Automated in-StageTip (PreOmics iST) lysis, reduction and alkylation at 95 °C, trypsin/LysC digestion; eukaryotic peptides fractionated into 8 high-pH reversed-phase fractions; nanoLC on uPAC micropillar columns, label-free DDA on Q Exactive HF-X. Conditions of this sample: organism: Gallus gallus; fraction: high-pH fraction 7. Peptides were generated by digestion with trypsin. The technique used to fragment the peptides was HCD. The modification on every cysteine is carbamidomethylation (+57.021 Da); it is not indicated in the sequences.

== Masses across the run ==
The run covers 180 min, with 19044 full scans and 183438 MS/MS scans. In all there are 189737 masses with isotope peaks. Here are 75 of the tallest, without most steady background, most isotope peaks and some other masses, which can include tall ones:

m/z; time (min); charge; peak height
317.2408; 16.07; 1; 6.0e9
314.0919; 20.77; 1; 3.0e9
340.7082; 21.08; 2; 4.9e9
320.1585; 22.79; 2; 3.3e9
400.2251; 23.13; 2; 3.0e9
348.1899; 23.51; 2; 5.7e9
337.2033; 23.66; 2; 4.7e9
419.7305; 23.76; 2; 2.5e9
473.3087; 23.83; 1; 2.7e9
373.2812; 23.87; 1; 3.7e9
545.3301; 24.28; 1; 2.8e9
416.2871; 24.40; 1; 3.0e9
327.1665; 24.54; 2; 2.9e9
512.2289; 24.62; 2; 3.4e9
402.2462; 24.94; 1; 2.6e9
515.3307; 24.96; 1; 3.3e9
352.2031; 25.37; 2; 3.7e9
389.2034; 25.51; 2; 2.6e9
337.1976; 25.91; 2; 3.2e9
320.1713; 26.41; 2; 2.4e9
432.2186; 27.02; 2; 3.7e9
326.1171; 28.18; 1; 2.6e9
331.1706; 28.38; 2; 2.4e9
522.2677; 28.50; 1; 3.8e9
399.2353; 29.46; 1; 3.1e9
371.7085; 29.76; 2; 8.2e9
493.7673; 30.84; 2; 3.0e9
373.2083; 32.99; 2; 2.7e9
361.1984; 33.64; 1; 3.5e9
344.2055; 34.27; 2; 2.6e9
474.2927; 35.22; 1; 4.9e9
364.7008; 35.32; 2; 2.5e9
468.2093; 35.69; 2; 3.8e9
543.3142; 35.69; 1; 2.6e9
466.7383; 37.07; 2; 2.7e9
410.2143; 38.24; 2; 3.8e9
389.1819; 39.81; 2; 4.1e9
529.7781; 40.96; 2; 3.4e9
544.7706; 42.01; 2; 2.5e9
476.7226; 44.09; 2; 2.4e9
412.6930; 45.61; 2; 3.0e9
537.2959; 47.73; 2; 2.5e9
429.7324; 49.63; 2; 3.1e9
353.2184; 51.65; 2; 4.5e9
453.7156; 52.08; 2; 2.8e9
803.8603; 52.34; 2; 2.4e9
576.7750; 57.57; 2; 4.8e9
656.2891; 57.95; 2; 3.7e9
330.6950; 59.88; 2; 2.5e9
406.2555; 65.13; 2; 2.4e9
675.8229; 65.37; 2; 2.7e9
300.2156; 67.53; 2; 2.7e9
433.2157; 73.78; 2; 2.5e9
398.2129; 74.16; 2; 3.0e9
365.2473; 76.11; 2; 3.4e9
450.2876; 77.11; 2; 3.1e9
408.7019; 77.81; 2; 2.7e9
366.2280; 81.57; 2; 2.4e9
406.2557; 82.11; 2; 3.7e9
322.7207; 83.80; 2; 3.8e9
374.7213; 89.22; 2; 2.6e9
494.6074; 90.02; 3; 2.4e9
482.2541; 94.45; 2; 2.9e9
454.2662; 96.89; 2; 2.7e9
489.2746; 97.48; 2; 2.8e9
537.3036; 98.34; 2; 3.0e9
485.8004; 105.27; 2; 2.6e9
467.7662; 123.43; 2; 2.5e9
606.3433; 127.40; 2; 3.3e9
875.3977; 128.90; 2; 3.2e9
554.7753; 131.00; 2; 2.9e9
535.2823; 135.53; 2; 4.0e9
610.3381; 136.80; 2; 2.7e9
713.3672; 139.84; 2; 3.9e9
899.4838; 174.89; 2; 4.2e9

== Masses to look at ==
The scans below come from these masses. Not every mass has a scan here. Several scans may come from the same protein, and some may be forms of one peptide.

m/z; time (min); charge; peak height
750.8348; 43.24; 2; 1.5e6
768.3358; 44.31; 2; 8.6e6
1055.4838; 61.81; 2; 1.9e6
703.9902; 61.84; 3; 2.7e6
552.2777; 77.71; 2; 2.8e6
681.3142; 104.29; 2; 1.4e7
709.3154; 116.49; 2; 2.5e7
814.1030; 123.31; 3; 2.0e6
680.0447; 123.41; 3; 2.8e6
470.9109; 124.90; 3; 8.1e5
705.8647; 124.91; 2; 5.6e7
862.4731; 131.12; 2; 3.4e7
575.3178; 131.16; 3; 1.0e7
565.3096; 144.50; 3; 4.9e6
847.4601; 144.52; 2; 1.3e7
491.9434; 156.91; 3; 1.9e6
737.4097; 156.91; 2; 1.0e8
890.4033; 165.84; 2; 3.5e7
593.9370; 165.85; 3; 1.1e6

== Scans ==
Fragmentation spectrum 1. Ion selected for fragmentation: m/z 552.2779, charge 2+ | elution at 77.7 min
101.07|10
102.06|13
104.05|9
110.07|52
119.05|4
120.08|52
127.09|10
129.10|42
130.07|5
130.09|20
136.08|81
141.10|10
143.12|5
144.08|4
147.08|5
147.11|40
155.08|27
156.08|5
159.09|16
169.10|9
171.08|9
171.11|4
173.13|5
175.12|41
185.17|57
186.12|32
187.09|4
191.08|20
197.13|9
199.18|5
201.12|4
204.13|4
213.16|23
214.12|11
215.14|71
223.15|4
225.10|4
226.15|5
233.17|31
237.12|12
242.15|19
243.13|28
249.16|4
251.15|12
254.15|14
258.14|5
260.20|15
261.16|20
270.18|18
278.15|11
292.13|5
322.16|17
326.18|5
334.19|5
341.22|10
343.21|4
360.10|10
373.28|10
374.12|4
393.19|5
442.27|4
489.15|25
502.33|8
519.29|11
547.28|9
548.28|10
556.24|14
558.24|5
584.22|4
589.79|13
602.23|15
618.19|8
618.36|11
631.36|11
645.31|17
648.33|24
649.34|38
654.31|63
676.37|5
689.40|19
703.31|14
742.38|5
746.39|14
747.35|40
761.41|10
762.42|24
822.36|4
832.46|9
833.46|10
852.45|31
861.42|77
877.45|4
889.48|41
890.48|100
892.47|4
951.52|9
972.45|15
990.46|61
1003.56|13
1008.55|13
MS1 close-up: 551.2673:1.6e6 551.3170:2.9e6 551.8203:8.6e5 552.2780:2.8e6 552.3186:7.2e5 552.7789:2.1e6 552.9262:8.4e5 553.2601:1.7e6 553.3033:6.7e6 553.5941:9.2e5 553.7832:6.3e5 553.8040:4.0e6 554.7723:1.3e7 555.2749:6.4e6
Proposed peptide: IEDDEELLK (firm, 99%)
Fragment matches: E immonium at 102.06 | y1-H2O at 129.10 | y1-NH3 at 130.09 | y1 at 147.11 | a2 at 215.14 | b2 at 243.13 | y2 at 260.20 | int EDD at 360.10 | y3 at 373.28 | int EDDE at 489.15 | y4 at 502.33 | b5-H2O at 584.22 | b5 at 602.23 | y5 at 631.36 | y6 at 746.39 | y7 at 861.42 | y8-H2O at 972.45 | y8 at 990.46
Another precursor seems to contribute: VLGAITTAAER, 2+, precursor 551.32. Ions: y1 at 175.12 | b2 at 213.16 | b3 at 270.18 | b4 at 341.22 | y5 at 547.28 | y6 at 648.33 | y7 at 761.41 | y9 at 889.48

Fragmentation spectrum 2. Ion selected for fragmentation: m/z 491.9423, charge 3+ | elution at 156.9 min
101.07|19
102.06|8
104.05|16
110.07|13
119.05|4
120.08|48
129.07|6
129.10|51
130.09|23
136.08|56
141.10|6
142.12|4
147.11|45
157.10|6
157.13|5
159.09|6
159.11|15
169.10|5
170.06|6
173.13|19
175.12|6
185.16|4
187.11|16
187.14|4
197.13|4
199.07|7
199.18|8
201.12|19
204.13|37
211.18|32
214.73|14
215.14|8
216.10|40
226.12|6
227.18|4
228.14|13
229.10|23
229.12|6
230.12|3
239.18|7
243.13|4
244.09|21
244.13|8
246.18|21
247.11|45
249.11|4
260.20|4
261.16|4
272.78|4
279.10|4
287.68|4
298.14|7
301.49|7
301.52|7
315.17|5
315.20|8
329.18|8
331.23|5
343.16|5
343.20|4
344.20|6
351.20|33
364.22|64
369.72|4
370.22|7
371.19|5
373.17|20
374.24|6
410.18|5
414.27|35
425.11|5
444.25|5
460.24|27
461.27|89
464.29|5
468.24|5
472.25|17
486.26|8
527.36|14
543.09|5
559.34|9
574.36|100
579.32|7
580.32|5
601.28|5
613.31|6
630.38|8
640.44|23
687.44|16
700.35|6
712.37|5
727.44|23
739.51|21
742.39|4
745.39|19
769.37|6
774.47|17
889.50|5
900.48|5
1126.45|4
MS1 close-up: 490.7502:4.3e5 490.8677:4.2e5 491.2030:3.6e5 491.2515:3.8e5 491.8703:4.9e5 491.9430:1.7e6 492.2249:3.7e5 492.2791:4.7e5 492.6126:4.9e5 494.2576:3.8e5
Proposed peptide: VSGVELDSLISQVK (firm, 99%)
Fragment matches: Q immonium at 101.07 | E immonium at 102.06 | y1-H2O at 129.10 | y1-NH3 at 130.09 | y1 at 147.11 | a2 at 159.11 | b2-H2O at 169.10 | b2 at 187.11 | b3-H2O at 226.12 | b3 at 244.13 | y2 at 246.18 | y5++ at 287.68 | int SQV at 315.17 | a4 at 315.20 | int ISQ at 329.18 | b4 at 343.20 | int SGVE at 373.17 | y3 at 374.24 | y4 at 461.27 | b5 at 472.25 | y5 at 574.36 | y6 at 687.44 | b7 at 700.35 | b8-H2O at 769.37 | y7 at 774.47 | y8 at 889.50

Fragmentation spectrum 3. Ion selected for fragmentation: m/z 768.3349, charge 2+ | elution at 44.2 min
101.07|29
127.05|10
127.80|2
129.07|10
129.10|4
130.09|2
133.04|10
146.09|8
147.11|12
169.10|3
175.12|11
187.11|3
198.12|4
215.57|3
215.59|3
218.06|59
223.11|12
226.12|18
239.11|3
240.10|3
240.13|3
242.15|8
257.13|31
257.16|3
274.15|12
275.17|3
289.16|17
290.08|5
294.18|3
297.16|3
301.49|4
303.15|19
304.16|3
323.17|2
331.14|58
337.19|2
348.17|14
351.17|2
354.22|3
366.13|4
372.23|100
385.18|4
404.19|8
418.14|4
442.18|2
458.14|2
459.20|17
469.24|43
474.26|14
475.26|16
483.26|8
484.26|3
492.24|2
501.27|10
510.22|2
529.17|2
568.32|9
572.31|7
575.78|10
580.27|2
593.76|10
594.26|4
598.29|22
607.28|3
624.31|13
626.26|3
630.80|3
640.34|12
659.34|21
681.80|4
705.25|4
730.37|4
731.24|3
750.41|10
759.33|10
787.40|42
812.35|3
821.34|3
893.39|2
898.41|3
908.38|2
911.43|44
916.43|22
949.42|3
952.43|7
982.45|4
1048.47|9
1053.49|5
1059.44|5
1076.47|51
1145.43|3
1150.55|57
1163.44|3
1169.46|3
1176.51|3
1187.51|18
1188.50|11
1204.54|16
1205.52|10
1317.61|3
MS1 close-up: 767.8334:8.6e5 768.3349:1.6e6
Proposed peptide: CGLQCEGASAEPQK with an M+1 precursor (firm, 99%)
Fragment matches: Q immonium at 101.07 | int GA at 129.07 | y1-H2O at 129.10 | y1-NH3 at 130.09 | a1 at 133.04 | y1 at 147.11 | int PQ-CO at 198.12 | b2 at 218.06 | int PQ at 226.12 | int LQ at 242.15 | y2 at 275.17 | int CE at 290.08 | a3 at 303.15 | b3 at 331.14 | y3-H2O at 354.22 | y3 at 372.23 | int QCE at 418.14 | b4-NH3 at 442.18 | b4 at 459.20 | y4-H2O at 483.26 | y4 at 501.27 | y5 at 572.31 | y11-H2O++ at 593.76 | y11-NH3++ at 594.26 | y6 at 659.34 | y7 at 730.37 | b6-NH3 at 731.24 | parent-NH3++ at 759.33 | y8 at 787.40 | y9 at 916.43 | y10-NH3 at 1059.44 | y10 at 1076.47 | b11-H2O at 1145.43 | b11 at 1163.44 | y11-NH3 at 1187.51 | y11 at 1204.54 | y12 at 1317.61

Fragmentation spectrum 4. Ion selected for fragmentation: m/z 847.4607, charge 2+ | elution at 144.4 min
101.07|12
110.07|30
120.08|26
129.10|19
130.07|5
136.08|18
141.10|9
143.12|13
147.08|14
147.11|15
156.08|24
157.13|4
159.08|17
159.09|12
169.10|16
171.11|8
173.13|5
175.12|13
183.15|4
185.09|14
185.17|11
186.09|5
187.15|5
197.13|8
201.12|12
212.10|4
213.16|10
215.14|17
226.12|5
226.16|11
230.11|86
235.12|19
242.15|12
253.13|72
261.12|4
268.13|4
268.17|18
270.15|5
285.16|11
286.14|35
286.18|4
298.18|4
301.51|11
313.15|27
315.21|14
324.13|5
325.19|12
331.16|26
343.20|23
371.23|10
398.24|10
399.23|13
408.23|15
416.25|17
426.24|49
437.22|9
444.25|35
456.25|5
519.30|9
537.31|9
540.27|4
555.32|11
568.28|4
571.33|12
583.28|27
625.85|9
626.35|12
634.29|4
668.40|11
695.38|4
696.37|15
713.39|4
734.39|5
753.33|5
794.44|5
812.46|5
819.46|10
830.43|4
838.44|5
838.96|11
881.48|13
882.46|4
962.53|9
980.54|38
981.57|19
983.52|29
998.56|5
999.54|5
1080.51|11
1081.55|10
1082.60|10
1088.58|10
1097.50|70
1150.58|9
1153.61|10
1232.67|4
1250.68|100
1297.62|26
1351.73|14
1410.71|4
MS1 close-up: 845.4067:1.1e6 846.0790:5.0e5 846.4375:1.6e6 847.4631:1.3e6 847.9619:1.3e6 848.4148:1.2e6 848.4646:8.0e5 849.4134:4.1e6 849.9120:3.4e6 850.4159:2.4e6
Proposed peptide: TGALTPAVSTVIGSSVPH (good, 95%)
Fragment matches: H immonium at 110.07 | int PA-CO at 141.10 | int AV-CO at 143.12 | y1 at 156.08 | b2 at 159.08 | int PA at 169.10 | int AV at 171.11 | int TV-CO at 173.13 | int VI-CO at 185.17 | int LT-CO at 187.15 | int VP at 197.13 | int TV at 201.12 | b3-H2O at 212.10 | int VI at 213.16 | int LT at 215.14 | b3 at 230.11 | y2-H2O at 235.12 | int GAL at 242.15 | y2 at 253.13 | int PAV at 268.17 | int TPA at 270.15 | int ALT at 286.18 | a4 at 315.21 | b4-H2O at 325.19 | int GSSV at 331.16 | b4 at 343.20 | int TVIG at 371.23 | a5 at 416.25 | b5-H2O at 426.24 | b5 at 444.25 | int PAVST at 456.25 | y6 at 583.28 | y13++ at 625.85 | y13++ isotope at 626.35 | y7 at 696.37 | parent-NH3++ at 838.96 | b10-H2O at 881.48 | b11-H2O at 980.54 | y10 at 983.52 | b11 at 998.56 | y11 at 1082.60 | y12 at 1153.61 | y13-H2O at 1232.67 | y13 at 1250.68 | y14 at 1351.73

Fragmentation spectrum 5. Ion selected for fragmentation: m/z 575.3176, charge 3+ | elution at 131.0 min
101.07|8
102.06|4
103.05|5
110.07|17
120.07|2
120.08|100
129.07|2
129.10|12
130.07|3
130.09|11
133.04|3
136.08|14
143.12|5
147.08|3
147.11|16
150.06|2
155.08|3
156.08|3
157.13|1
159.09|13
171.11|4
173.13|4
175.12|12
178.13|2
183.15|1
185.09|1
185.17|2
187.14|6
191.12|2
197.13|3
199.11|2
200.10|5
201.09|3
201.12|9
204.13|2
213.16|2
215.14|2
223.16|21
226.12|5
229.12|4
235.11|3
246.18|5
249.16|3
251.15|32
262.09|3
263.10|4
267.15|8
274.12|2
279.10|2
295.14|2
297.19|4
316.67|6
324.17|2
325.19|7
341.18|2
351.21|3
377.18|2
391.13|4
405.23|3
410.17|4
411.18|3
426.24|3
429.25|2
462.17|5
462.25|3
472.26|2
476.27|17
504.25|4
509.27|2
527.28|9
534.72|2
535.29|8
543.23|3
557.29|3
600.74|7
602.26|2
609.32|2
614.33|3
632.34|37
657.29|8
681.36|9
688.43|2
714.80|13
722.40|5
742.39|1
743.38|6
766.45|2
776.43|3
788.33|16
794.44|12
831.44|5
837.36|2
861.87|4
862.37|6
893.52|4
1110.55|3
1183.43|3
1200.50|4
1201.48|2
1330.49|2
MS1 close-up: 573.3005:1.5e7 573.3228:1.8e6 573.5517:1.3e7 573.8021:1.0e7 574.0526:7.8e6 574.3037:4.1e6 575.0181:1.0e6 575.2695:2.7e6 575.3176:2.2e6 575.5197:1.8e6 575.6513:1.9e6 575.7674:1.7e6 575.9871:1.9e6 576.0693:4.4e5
Proposed peptide: TPSIQPGLVAQPPSFGK (firm, 99%)
Fragment matches: Q immonium at 101.07 | F immonium at 120.08 | y1-H2O at 129.10 | y1-NH3 at 130.09 | y1 at 147.11 | a2 at 171.11 | b2 at 199.11 | y2 at 204.13 | y6++ at 316.67 | y3 at 351.21 | int PSIQ at 426.24 | b5-H2O at 509.27 | b5 at 527.28 | y5 at 535.29 | y6-H2O at 614.33 | y6 at 632.34 | b7 at 681.36 | y7-H2O at 742.39 | y7-NH3 at 743.38 | a8 at 766.45 | b8-H2O at 776.43 | b8 at 794.44 | y8 at 831.44 | b9 at 893.52

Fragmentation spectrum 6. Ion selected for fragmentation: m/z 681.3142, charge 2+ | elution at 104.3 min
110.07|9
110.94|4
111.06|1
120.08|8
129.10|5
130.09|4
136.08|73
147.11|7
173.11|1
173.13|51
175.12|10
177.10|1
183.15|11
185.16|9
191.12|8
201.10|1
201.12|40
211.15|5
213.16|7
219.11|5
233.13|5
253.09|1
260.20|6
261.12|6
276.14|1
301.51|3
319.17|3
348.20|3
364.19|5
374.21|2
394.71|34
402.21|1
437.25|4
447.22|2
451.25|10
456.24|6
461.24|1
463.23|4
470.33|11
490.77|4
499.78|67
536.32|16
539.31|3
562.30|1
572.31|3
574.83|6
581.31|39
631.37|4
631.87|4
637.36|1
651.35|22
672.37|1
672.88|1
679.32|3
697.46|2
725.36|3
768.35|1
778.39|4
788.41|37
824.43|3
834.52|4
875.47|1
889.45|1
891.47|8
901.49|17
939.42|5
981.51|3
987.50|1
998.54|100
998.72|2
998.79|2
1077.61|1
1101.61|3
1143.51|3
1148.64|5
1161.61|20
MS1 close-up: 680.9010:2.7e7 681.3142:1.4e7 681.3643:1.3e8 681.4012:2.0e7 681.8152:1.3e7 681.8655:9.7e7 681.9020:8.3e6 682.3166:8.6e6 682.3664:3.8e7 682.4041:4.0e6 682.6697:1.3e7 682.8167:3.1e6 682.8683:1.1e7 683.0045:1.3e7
Proposed peptide: AFGFGNSSFGDQK (speculative, 30%)
Fragment matches: F immonium at 120.08 | y1-H2O at 129.10 | y1-NH3 at 130.09 | y1 at 147.11 | a2 at 191.12 | b2-H2O at 201.10 | b2 at 219.11 | b3 at 276.14 | y4 at 447.22 | y7 at 768.35 | y9 at 939.42 | y11 at 1143.51

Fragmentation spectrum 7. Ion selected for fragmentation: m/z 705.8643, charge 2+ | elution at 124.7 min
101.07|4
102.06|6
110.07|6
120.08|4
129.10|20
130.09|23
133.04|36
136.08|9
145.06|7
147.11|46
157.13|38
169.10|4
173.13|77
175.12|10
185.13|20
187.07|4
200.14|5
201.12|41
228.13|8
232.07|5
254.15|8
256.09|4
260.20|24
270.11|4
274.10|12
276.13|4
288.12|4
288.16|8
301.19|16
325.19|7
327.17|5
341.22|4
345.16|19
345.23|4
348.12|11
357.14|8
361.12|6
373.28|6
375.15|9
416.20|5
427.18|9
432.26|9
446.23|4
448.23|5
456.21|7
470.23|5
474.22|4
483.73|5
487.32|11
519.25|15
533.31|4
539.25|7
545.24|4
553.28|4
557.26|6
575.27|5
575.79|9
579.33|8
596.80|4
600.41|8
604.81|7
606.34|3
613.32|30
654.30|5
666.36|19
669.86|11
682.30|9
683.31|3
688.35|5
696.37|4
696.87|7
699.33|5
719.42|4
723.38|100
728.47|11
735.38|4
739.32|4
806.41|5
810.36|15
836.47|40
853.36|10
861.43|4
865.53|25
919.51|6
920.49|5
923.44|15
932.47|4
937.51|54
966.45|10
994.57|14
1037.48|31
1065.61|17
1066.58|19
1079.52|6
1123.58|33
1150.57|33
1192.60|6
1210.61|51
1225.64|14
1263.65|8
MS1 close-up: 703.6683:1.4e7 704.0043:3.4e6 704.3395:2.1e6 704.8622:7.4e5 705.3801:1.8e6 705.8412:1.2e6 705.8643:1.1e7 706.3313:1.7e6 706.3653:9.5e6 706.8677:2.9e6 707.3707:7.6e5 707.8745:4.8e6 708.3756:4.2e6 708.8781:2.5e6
Proposed peptide: SLSGETLGSFSGLR (firm, 99%)
Fragment matches: E immonium at 102.06 | F immonium at 120.08 | a2 at 173.13 | y1 at 175.12 | b2 at 201.12 | int SGE-H2O at 256.09 | int GET-H2O at 270.11 | int SGE at 274.10 | int GET at 288.12 | b3 at 288.16 | b4-H2O at 327.17 | y3 at 345.23 | int SGET at 375.15 | y4 at 432.26 | a5 at 446.23 | b5-H2O at 456.21 | b5 at 474.22 | y11-H2O++ at 553.28 | b6-H2O at 557.26 | b6 at 575.27 | y5 at 579.33 | y12-H2O++ at 596.80 | y6 at 666.36 | b7 at 688.35 | y7 at 723.38 | y8 at 836.47 | y9-H2O at 919.51 | y9-NH3 at 920.49 | y9 at 937.51 | y11 at 1123.58 | y12-H2O at 1192.60 | y12 at 1210.61

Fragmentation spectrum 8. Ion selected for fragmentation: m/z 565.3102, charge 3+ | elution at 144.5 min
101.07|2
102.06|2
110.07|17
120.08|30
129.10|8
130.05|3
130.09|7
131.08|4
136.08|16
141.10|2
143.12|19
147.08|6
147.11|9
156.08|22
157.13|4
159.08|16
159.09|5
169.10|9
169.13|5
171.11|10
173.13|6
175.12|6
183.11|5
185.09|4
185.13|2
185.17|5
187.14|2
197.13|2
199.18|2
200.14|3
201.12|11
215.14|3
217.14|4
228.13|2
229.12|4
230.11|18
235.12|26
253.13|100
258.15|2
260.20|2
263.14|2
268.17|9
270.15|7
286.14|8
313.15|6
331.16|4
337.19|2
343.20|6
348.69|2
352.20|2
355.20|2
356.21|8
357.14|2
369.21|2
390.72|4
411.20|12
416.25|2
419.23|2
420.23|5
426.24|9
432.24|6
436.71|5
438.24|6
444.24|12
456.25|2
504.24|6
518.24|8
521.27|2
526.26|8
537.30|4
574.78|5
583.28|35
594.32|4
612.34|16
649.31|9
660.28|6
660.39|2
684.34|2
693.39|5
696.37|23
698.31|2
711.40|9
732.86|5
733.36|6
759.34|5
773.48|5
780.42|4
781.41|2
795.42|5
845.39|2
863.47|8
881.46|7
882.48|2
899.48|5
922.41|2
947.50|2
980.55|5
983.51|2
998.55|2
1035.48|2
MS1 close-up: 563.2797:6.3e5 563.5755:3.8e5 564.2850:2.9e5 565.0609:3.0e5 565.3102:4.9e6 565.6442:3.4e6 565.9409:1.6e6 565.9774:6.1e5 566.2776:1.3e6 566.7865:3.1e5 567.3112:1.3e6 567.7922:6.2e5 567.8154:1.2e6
The same neutral mass as scan 4, at another charge and at about the same time. Shared peaks include scan 4's b4, b5, b11, y1, y2, y6, y7 and y10.
Proposed peptide: TGALTPAVSTVIGSSVPH (firm, 99%)
Fragment matches: H immonium at 110.07 | a2 at 131.08 | int PA-CO at 141.10 | int AV-CO at 143.12 | y1 at 156.08 | int AL-CO at 157.13 | b2 at 159.08 | int PA at 169.10 | int VP-CO at 169.13 | int AV at 171.11 | int TV-CO at 173.13 | int TV-H2O at 183.11 | int AL at 185.13 | int LT-CO at 187.14 | int VP at 197.13 | int TV at 201.12 | int LT at 215.14 | b3 at 230.11 | y2-H2O at 235.12 | y2 at 253.13 | int AVS at 258.15 | int PAV at 268.17 | int TPA at 270.15 | int GSSV at 331.16 | b4 at 343.20 | y7++ at 348.69 | y3 at 352.20 | int PAVS at 355.20 | int TPAV at 369.21 | a5 at 416.25 | b5-H2O at 426.24 | b5 at 444.24 | int PAVST at 456.25 | y5 at 526.26 | y6 at 583.28 | b7-H2O at 594.32 | b7 at 612.34 | b8-H2O at 693.39 | y7 at 696.37 | b8 at 711.40 | b9-H2O at 780.42 | b10 at 899.48 | b11-H2O at 980.55 | y10 at 983.51 | b11 at 998.55

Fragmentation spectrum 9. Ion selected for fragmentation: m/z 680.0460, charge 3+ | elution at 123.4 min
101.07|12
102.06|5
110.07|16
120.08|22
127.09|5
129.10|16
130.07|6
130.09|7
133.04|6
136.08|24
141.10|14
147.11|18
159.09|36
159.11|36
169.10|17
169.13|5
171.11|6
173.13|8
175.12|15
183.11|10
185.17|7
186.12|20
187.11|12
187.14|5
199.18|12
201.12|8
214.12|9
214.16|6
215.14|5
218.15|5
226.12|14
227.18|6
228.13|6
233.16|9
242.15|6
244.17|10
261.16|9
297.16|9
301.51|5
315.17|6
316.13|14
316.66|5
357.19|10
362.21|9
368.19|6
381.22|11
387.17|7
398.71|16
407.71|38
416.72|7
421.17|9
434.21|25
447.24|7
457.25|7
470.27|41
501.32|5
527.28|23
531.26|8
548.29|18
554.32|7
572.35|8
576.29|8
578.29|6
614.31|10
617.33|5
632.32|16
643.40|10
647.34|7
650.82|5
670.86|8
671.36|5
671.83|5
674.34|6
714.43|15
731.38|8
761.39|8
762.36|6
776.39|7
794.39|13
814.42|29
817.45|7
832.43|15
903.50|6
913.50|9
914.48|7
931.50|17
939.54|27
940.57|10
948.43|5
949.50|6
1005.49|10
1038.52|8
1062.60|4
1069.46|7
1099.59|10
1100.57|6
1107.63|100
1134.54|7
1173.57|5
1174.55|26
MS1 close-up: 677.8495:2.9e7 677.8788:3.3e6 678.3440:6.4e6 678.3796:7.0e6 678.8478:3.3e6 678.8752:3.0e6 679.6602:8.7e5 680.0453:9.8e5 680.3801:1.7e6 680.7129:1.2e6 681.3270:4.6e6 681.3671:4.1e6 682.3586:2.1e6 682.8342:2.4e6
Proposed peptide: HGAPAPTVTVPAPQAAAAAALR (firm, 99%)
Fragment matches: Q immonium at 101.07 | H immonium at 110.07 | y1 at 175.12 | int AAA at 214.12 | int GAP at 226.12 | int APQ at 297.16 | b7++ at 316.66 | b8-H2O++ at 357.19 | int APQA at 368.19 | b9-H2O++ at 407.71 | b9++ at 416.72 | b5 at 434.21 | b10-H2O++ at 457.25 | y10++ at 470.27 | y5 at 501.32 | y12++ at 554.32 | y6 at 572.35 | b7-H2O at 614.31 | b7 at 632.32 | y7 at 643.40 | y8 at 714.43 | b8 at 731.38 | b9-H2O at 814.42 | b9 at 832.43 | b10-H2O at 913.50 | b10 at 931.50 | y10 at 939.54 | b12 at 1099.59 | y12 at 1107.63

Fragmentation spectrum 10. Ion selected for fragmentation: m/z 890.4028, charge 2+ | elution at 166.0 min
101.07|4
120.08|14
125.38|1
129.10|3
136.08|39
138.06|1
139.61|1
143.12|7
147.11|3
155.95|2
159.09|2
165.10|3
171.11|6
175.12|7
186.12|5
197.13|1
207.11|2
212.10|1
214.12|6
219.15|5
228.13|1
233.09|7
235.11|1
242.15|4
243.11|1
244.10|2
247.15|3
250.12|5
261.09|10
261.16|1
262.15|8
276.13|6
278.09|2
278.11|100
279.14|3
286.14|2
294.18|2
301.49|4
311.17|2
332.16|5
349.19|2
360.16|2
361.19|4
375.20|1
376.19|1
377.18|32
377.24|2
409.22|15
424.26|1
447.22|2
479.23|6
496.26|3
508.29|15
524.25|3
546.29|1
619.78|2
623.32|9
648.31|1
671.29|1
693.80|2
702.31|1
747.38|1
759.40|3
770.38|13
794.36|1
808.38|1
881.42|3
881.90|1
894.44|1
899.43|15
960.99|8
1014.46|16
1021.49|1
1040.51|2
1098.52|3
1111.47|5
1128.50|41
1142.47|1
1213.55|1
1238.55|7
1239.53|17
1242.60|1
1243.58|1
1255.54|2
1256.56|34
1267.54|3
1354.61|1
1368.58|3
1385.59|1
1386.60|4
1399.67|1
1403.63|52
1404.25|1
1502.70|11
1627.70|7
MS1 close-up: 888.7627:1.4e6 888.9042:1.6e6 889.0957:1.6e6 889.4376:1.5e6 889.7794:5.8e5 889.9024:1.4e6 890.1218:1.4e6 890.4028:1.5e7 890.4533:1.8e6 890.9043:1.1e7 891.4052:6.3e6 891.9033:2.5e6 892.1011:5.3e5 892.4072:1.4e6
Proposed peptide: YNVFQNDEFDVFSR (firm, 99%)
Fragment matches: Q immonium at 101.07 | F immonium at 120.08 | Y immonium at 136.08 | y1 at 175.12 | int NV-CO at 186.12 | int FS-CO at 207.11 | int NV at 214.12 | int VF-CO at 219.15 | int FS at 235.11 | int QN at 243.11 | int VF at 247.15 | a2 at 250.12 | b2-NH3 at 261.09 | y2 at 262.15 | int FQ at 276.13 | b2 at 278.11 | a3 at 349.19 | b3-NH3 at 360.16 | int NVF at 361.19 | int VFQ at 375.20 | b3 at 377.18 | y3 at 409.22 | a4 at 496.26 | y4 at 508.29 | b4 at 524.25 | y10-H2O++ at 619.78 | y5 at 623.32 | y11-NH3++ at 693.80 | y11++ at 702.31 | y6 at 770.38 | y7-H2O at 881.42 | parent-NH3++ at 881.90 | y7 at 899.43 | y8 at 1014.46 | y9-NH3 at 1111.47 | y9 at 1128.50 | y10-H2O at 1238.55 | y10-NH3 at 1239.53 | y10 at 1256.56 | y11-NH3 at 1386.60 | y11 at 1403.63 | y12 at 1502.70

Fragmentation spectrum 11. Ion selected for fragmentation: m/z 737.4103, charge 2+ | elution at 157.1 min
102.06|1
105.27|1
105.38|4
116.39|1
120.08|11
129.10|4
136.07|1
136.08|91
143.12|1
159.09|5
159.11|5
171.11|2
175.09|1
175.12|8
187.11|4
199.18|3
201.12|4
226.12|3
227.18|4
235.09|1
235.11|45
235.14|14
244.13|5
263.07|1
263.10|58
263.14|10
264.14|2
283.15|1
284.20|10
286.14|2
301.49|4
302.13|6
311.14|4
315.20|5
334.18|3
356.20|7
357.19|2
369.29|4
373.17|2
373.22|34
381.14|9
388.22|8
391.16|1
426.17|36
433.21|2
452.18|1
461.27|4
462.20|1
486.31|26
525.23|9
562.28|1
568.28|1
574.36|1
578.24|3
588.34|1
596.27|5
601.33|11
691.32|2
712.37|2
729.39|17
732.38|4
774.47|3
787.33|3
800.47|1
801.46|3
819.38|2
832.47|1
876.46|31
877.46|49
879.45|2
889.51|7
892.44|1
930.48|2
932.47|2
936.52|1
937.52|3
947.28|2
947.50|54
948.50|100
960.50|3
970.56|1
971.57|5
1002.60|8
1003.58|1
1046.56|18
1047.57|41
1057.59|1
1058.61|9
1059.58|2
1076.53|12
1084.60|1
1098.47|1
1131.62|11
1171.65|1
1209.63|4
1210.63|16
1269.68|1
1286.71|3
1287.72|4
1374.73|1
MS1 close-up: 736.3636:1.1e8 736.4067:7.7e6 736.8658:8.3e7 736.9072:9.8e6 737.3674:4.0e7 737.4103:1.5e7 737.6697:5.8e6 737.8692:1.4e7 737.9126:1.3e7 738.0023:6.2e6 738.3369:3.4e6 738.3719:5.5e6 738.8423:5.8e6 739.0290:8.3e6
The same neutral mass as scan 2, in a different charge state and at about the same time. Shared peaks include that scan's b2, b3, y4, y5, y7 and y8.
Proposed peptide: VSGVELDSLISQVK (good, 90%)
Fragment matches: E immonium at 102.06 | y1-H2O at 129.10 | a2 at 159.11 | b2 at 187.11 | b3-H2O at 226.12 | b3 at 244.13 | y4 at 461.27 | y5 at 574.36 | y7 at 774.47 | y8 at 889.51 | y9 at 1002.60 | y10 at 1131.62 | b12-H2O at 1210.63 | y12-H2O at 1269.68 | y12 at 1287.72 | y13 at 1374.73
Another precursor seems to contribute: DFYVAFQDLPTR, 2+, precursor 736.36. Ions: y1 at 175.12 | b2 at 263.10 | y3 at 373.22 | b3 at 426.17 | y4 at 486.31 | b4 at 525.23 | b5 at 596.27 | y5 at 601.33 | y6 at 729.39 | y7 at 876.46 | y8 at 947.50 | y9 at 1046.56 | y10 at 1209.63

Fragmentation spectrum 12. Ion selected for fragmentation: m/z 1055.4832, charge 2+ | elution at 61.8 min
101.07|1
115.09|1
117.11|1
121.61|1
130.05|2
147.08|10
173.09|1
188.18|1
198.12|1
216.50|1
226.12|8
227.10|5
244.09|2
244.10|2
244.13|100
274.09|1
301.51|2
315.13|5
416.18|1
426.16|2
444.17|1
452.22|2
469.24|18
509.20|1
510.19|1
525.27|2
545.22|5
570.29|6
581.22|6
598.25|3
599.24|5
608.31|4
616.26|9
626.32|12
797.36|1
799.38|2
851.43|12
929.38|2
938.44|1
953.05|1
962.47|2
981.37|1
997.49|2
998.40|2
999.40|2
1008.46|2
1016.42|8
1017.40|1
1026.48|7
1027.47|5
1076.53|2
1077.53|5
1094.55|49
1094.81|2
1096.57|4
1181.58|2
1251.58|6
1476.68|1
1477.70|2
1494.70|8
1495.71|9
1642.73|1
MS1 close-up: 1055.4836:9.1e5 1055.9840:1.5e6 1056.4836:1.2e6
Proposed peptide: TAENEAPESSPPTTQTPQPQ (firm, 99%)
Fragment matches: Q immonium at 101.07 | y1-NH3 at 130.05 | y1 at 147.08 | b2 at 173.09 | y2-H2O at 226.12 | y2-NH3 at 227.10 | y2 at 244.13 | int AEN at 315.13 | b4 at 416.18 | int AENE at 444.17 | y4 at 469.24 | int PPTTQ at 525.27 | b5 at 545.22 | y5 at 570.29 | b6-H2O at 598.25 | b6-NH3 at 599.24 | b6 at 616.26 | int PPTTQT at 626.32 | y7 at 799.38 | b9 at 929.38 | y9 at 997.49 | b10-H2O at 998.40 | b10-NH3 at 999.40 | b10 at 1016.42 | y10-H2O at 1076.53 | y10-NH3 at 1077.53 | y10 at 1094.55 | y11 at 1181.58 | y12-NH3 at 1251.58 | y14-H2O at 1476.68 | y14-NH3 at 1477.70 | y14 at 1494.70 | y14 isotope at 1495.71

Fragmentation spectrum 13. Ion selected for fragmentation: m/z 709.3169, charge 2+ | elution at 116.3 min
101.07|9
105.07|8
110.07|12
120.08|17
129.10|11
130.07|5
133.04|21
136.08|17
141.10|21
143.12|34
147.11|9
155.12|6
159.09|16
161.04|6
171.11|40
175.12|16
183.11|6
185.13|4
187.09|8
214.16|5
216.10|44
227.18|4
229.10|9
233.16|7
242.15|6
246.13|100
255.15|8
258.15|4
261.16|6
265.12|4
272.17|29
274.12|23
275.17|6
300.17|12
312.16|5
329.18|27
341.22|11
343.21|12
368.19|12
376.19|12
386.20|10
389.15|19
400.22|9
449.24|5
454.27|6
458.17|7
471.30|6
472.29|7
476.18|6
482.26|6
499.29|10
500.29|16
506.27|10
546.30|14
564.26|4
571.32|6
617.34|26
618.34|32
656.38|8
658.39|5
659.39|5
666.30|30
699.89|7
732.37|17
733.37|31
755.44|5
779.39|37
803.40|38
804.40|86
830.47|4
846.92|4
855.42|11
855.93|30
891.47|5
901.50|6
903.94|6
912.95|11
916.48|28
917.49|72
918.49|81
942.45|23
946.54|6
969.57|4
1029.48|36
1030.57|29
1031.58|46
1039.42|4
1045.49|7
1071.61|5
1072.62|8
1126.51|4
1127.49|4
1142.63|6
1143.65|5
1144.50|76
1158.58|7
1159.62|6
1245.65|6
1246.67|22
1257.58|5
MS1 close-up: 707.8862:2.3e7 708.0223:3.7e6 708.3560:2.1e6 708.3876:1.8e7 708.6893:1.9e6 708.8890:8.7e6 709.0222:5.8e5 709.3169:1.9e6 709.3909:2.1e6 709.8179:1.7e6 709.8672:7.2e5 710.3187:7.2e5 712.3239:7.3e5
Proposed peptide: CLDSYLCYAPR (firm, 99%)
Fragment matches: a1 at 133.04 | Y immonium at 136.08 | y1 at 175.12 | a2 at 246.13 | y2-NH3 at 255.15 | y2 at 272.17 | b2 at 274.12 | y3 at 343.21 | b3 at 389.15 | b4-H2O at 458.17 | b4 at 476.18 | y4 at 506.27 | y5 at 666.30 | y6 at 779.39 | y7 at 942.45 | y8 at 1029.48 | y9-H2O at 1126.51 | y9-NH3 at 1127.49 | y9 at 1144.50 | y10 at 1257.58

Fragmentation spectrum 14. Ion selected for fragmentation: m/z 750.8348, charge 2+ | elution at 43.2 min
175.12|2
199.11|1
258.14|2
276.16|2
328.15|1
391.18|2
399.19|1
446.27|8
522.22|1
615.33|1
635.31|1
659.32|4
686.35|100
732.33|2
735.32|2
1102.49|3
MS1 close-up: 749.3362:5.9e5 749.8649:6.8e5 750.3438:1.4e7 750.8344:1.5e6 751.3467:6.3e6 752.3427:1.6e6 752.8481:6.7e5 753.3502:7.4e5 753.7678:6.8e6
Proposed peptide: TPEAPSGPQACEEK (good, 90%)
Fragment matches: b2 at 199.11 | y2-H2O at 258.14 | y2 at 276.16 | b3 at 328.15 | b4 at 399.19 | y10 at 1102.49

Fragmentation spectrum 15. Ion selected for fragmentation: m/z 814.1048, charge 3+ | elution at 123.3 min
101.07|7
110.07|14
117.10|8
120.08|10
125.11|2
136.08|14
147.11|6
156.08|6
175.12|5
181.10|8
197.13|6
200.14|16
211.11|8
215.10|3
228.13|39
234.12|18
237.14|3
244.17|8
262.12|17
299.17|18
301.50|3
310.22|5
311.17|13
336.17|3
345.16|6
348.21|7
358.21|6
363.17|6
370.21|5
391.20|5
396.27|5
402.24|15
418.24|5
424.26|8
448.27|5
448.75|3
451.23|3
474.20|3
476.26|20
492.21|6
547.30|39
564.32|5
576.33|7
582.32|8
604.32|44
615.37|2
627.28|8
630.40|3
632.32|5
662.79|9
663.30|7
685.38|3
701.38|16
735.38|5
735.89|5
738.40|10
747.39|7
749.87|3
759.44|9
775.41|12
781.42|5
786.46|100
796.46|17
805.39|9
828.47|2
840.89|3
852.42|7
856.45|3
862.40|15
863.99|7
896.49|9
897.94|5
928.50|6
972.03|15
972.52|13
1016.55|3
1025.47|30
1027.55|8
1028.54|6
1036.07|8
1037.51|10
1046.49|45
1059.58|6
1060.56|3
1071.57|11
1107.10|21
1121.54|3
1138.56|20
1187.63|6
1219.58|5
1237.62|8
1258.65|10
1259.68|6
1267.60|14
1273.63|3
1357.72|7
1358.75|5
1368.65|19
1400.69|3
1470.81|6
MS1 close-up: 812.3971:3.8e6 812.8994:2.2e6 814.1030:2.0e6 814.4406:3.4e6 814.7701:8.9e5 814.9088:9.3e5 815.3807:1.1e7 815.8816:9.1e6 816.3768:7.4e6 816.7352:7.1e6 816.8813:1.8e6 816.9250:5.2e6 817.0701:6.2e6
Proposed peptide: VQAAQSEAKVVSQYHELVVQAR (good, 90%)
Fragment matches: Q immonium at 101.07 | H immonium at 110.07 | Y immonium at 136.08 | y1 at 175.12 | a2 at 200.14 | b2-NH3 at 211.11 | b2 at 228.13 | b3 at 299.17 | b4 at 370.21 | y8++ at 476.26 | b11-H2O++ at 547.30 | y20+++ at 738.40 | y7-H2O at 796.46 | y14++ at 828.47 | y15++ at 863.99 | y16++ at 928.50 | y17++ at 972.03 | y18-NH3++ at 1027.55 | y18++ at 1036.07 | y19++ at 1071.57 | y20++ at 1107.10

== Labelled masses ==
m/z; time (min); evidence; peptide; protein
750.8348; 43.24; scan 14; TPEAPSGPQACEEK; INF2
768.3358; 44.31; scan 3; CGLQCEGASAEPQK with an M+1 precursor; ASCC2
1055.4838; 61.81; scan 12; TAENEAPESSPPTTQTPQPQ; NUP214
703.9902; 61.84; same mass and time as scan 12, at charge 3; TAENEAPESSPPTTQTPQPQ; NUP214
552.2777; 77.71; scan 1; IEDDEELLK; INF2
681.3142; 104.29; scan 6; AFGFGNSSFGDQK (only a guess); NUP214, if the peptide is right
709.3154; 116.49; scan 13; CLDSYLCYAPR; ASCC2
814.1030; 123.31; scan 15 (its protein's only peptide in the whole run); VQAAQSEAKVVSQYHELVVQAR; IMMT (rests on one peptide)
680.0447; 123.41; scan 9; HGAPAPTVTVPAPQAAAAAALR; NUP214
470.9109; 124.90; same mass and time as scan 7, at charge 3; SLSGETLGSFSGLR; NUP214
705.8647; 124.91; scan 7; SLSGETLGSFSGLR; NUP214
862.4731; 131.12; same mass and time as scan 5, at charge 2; TPSIQPGLVAQPPSFGK; NUP214
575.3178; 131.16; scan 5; TPSIQPGLVAQPPSFGK; NUP214
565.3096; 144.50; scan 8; TGALTPAVSTVIGSSVPH; NUP214
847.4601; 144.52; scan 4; TGALTPAVSTVIGSSVPH; NUP214
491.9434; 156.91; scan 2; VSGVELDSLISQVK; ASCC2
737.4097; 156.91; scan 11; VSGVELDSLISQVK; ASCC2
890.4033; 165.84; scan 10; YNVFQNDEFDVFSR; ASCC2
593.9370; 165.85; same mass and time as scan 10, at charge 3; YNVFQNDEFDVFSR; ASCC2

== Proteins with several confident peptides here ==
- Scans 1 and 14: 2 peptides of Inverted formin 2 (INF2, A0A8V0Z7F3). These scans cover residues 279-287 and 415-428 of its 1342 residues.
- Scans 2, 3, 10, 11 and 13: 4 peptides of Activating signal cointegrator 1 complex subunit 2 (ASCC2, A0A8V0X7H4). These scans cover residues 93-103, 215-228, 464-477 and 538-551 of its 756 residues.
- Scans 4, 5, 7, 8, 9 and 12: 5 peptides of Nuclear pore complex protein Nup214 (NUP214, A0A8V1AHN3). These scans cover residues 1013-1029, 1062-1083, 1116-1133, 1335-1348 and 1506-1525 of its 2080 residues. Scan 6 may belong here too.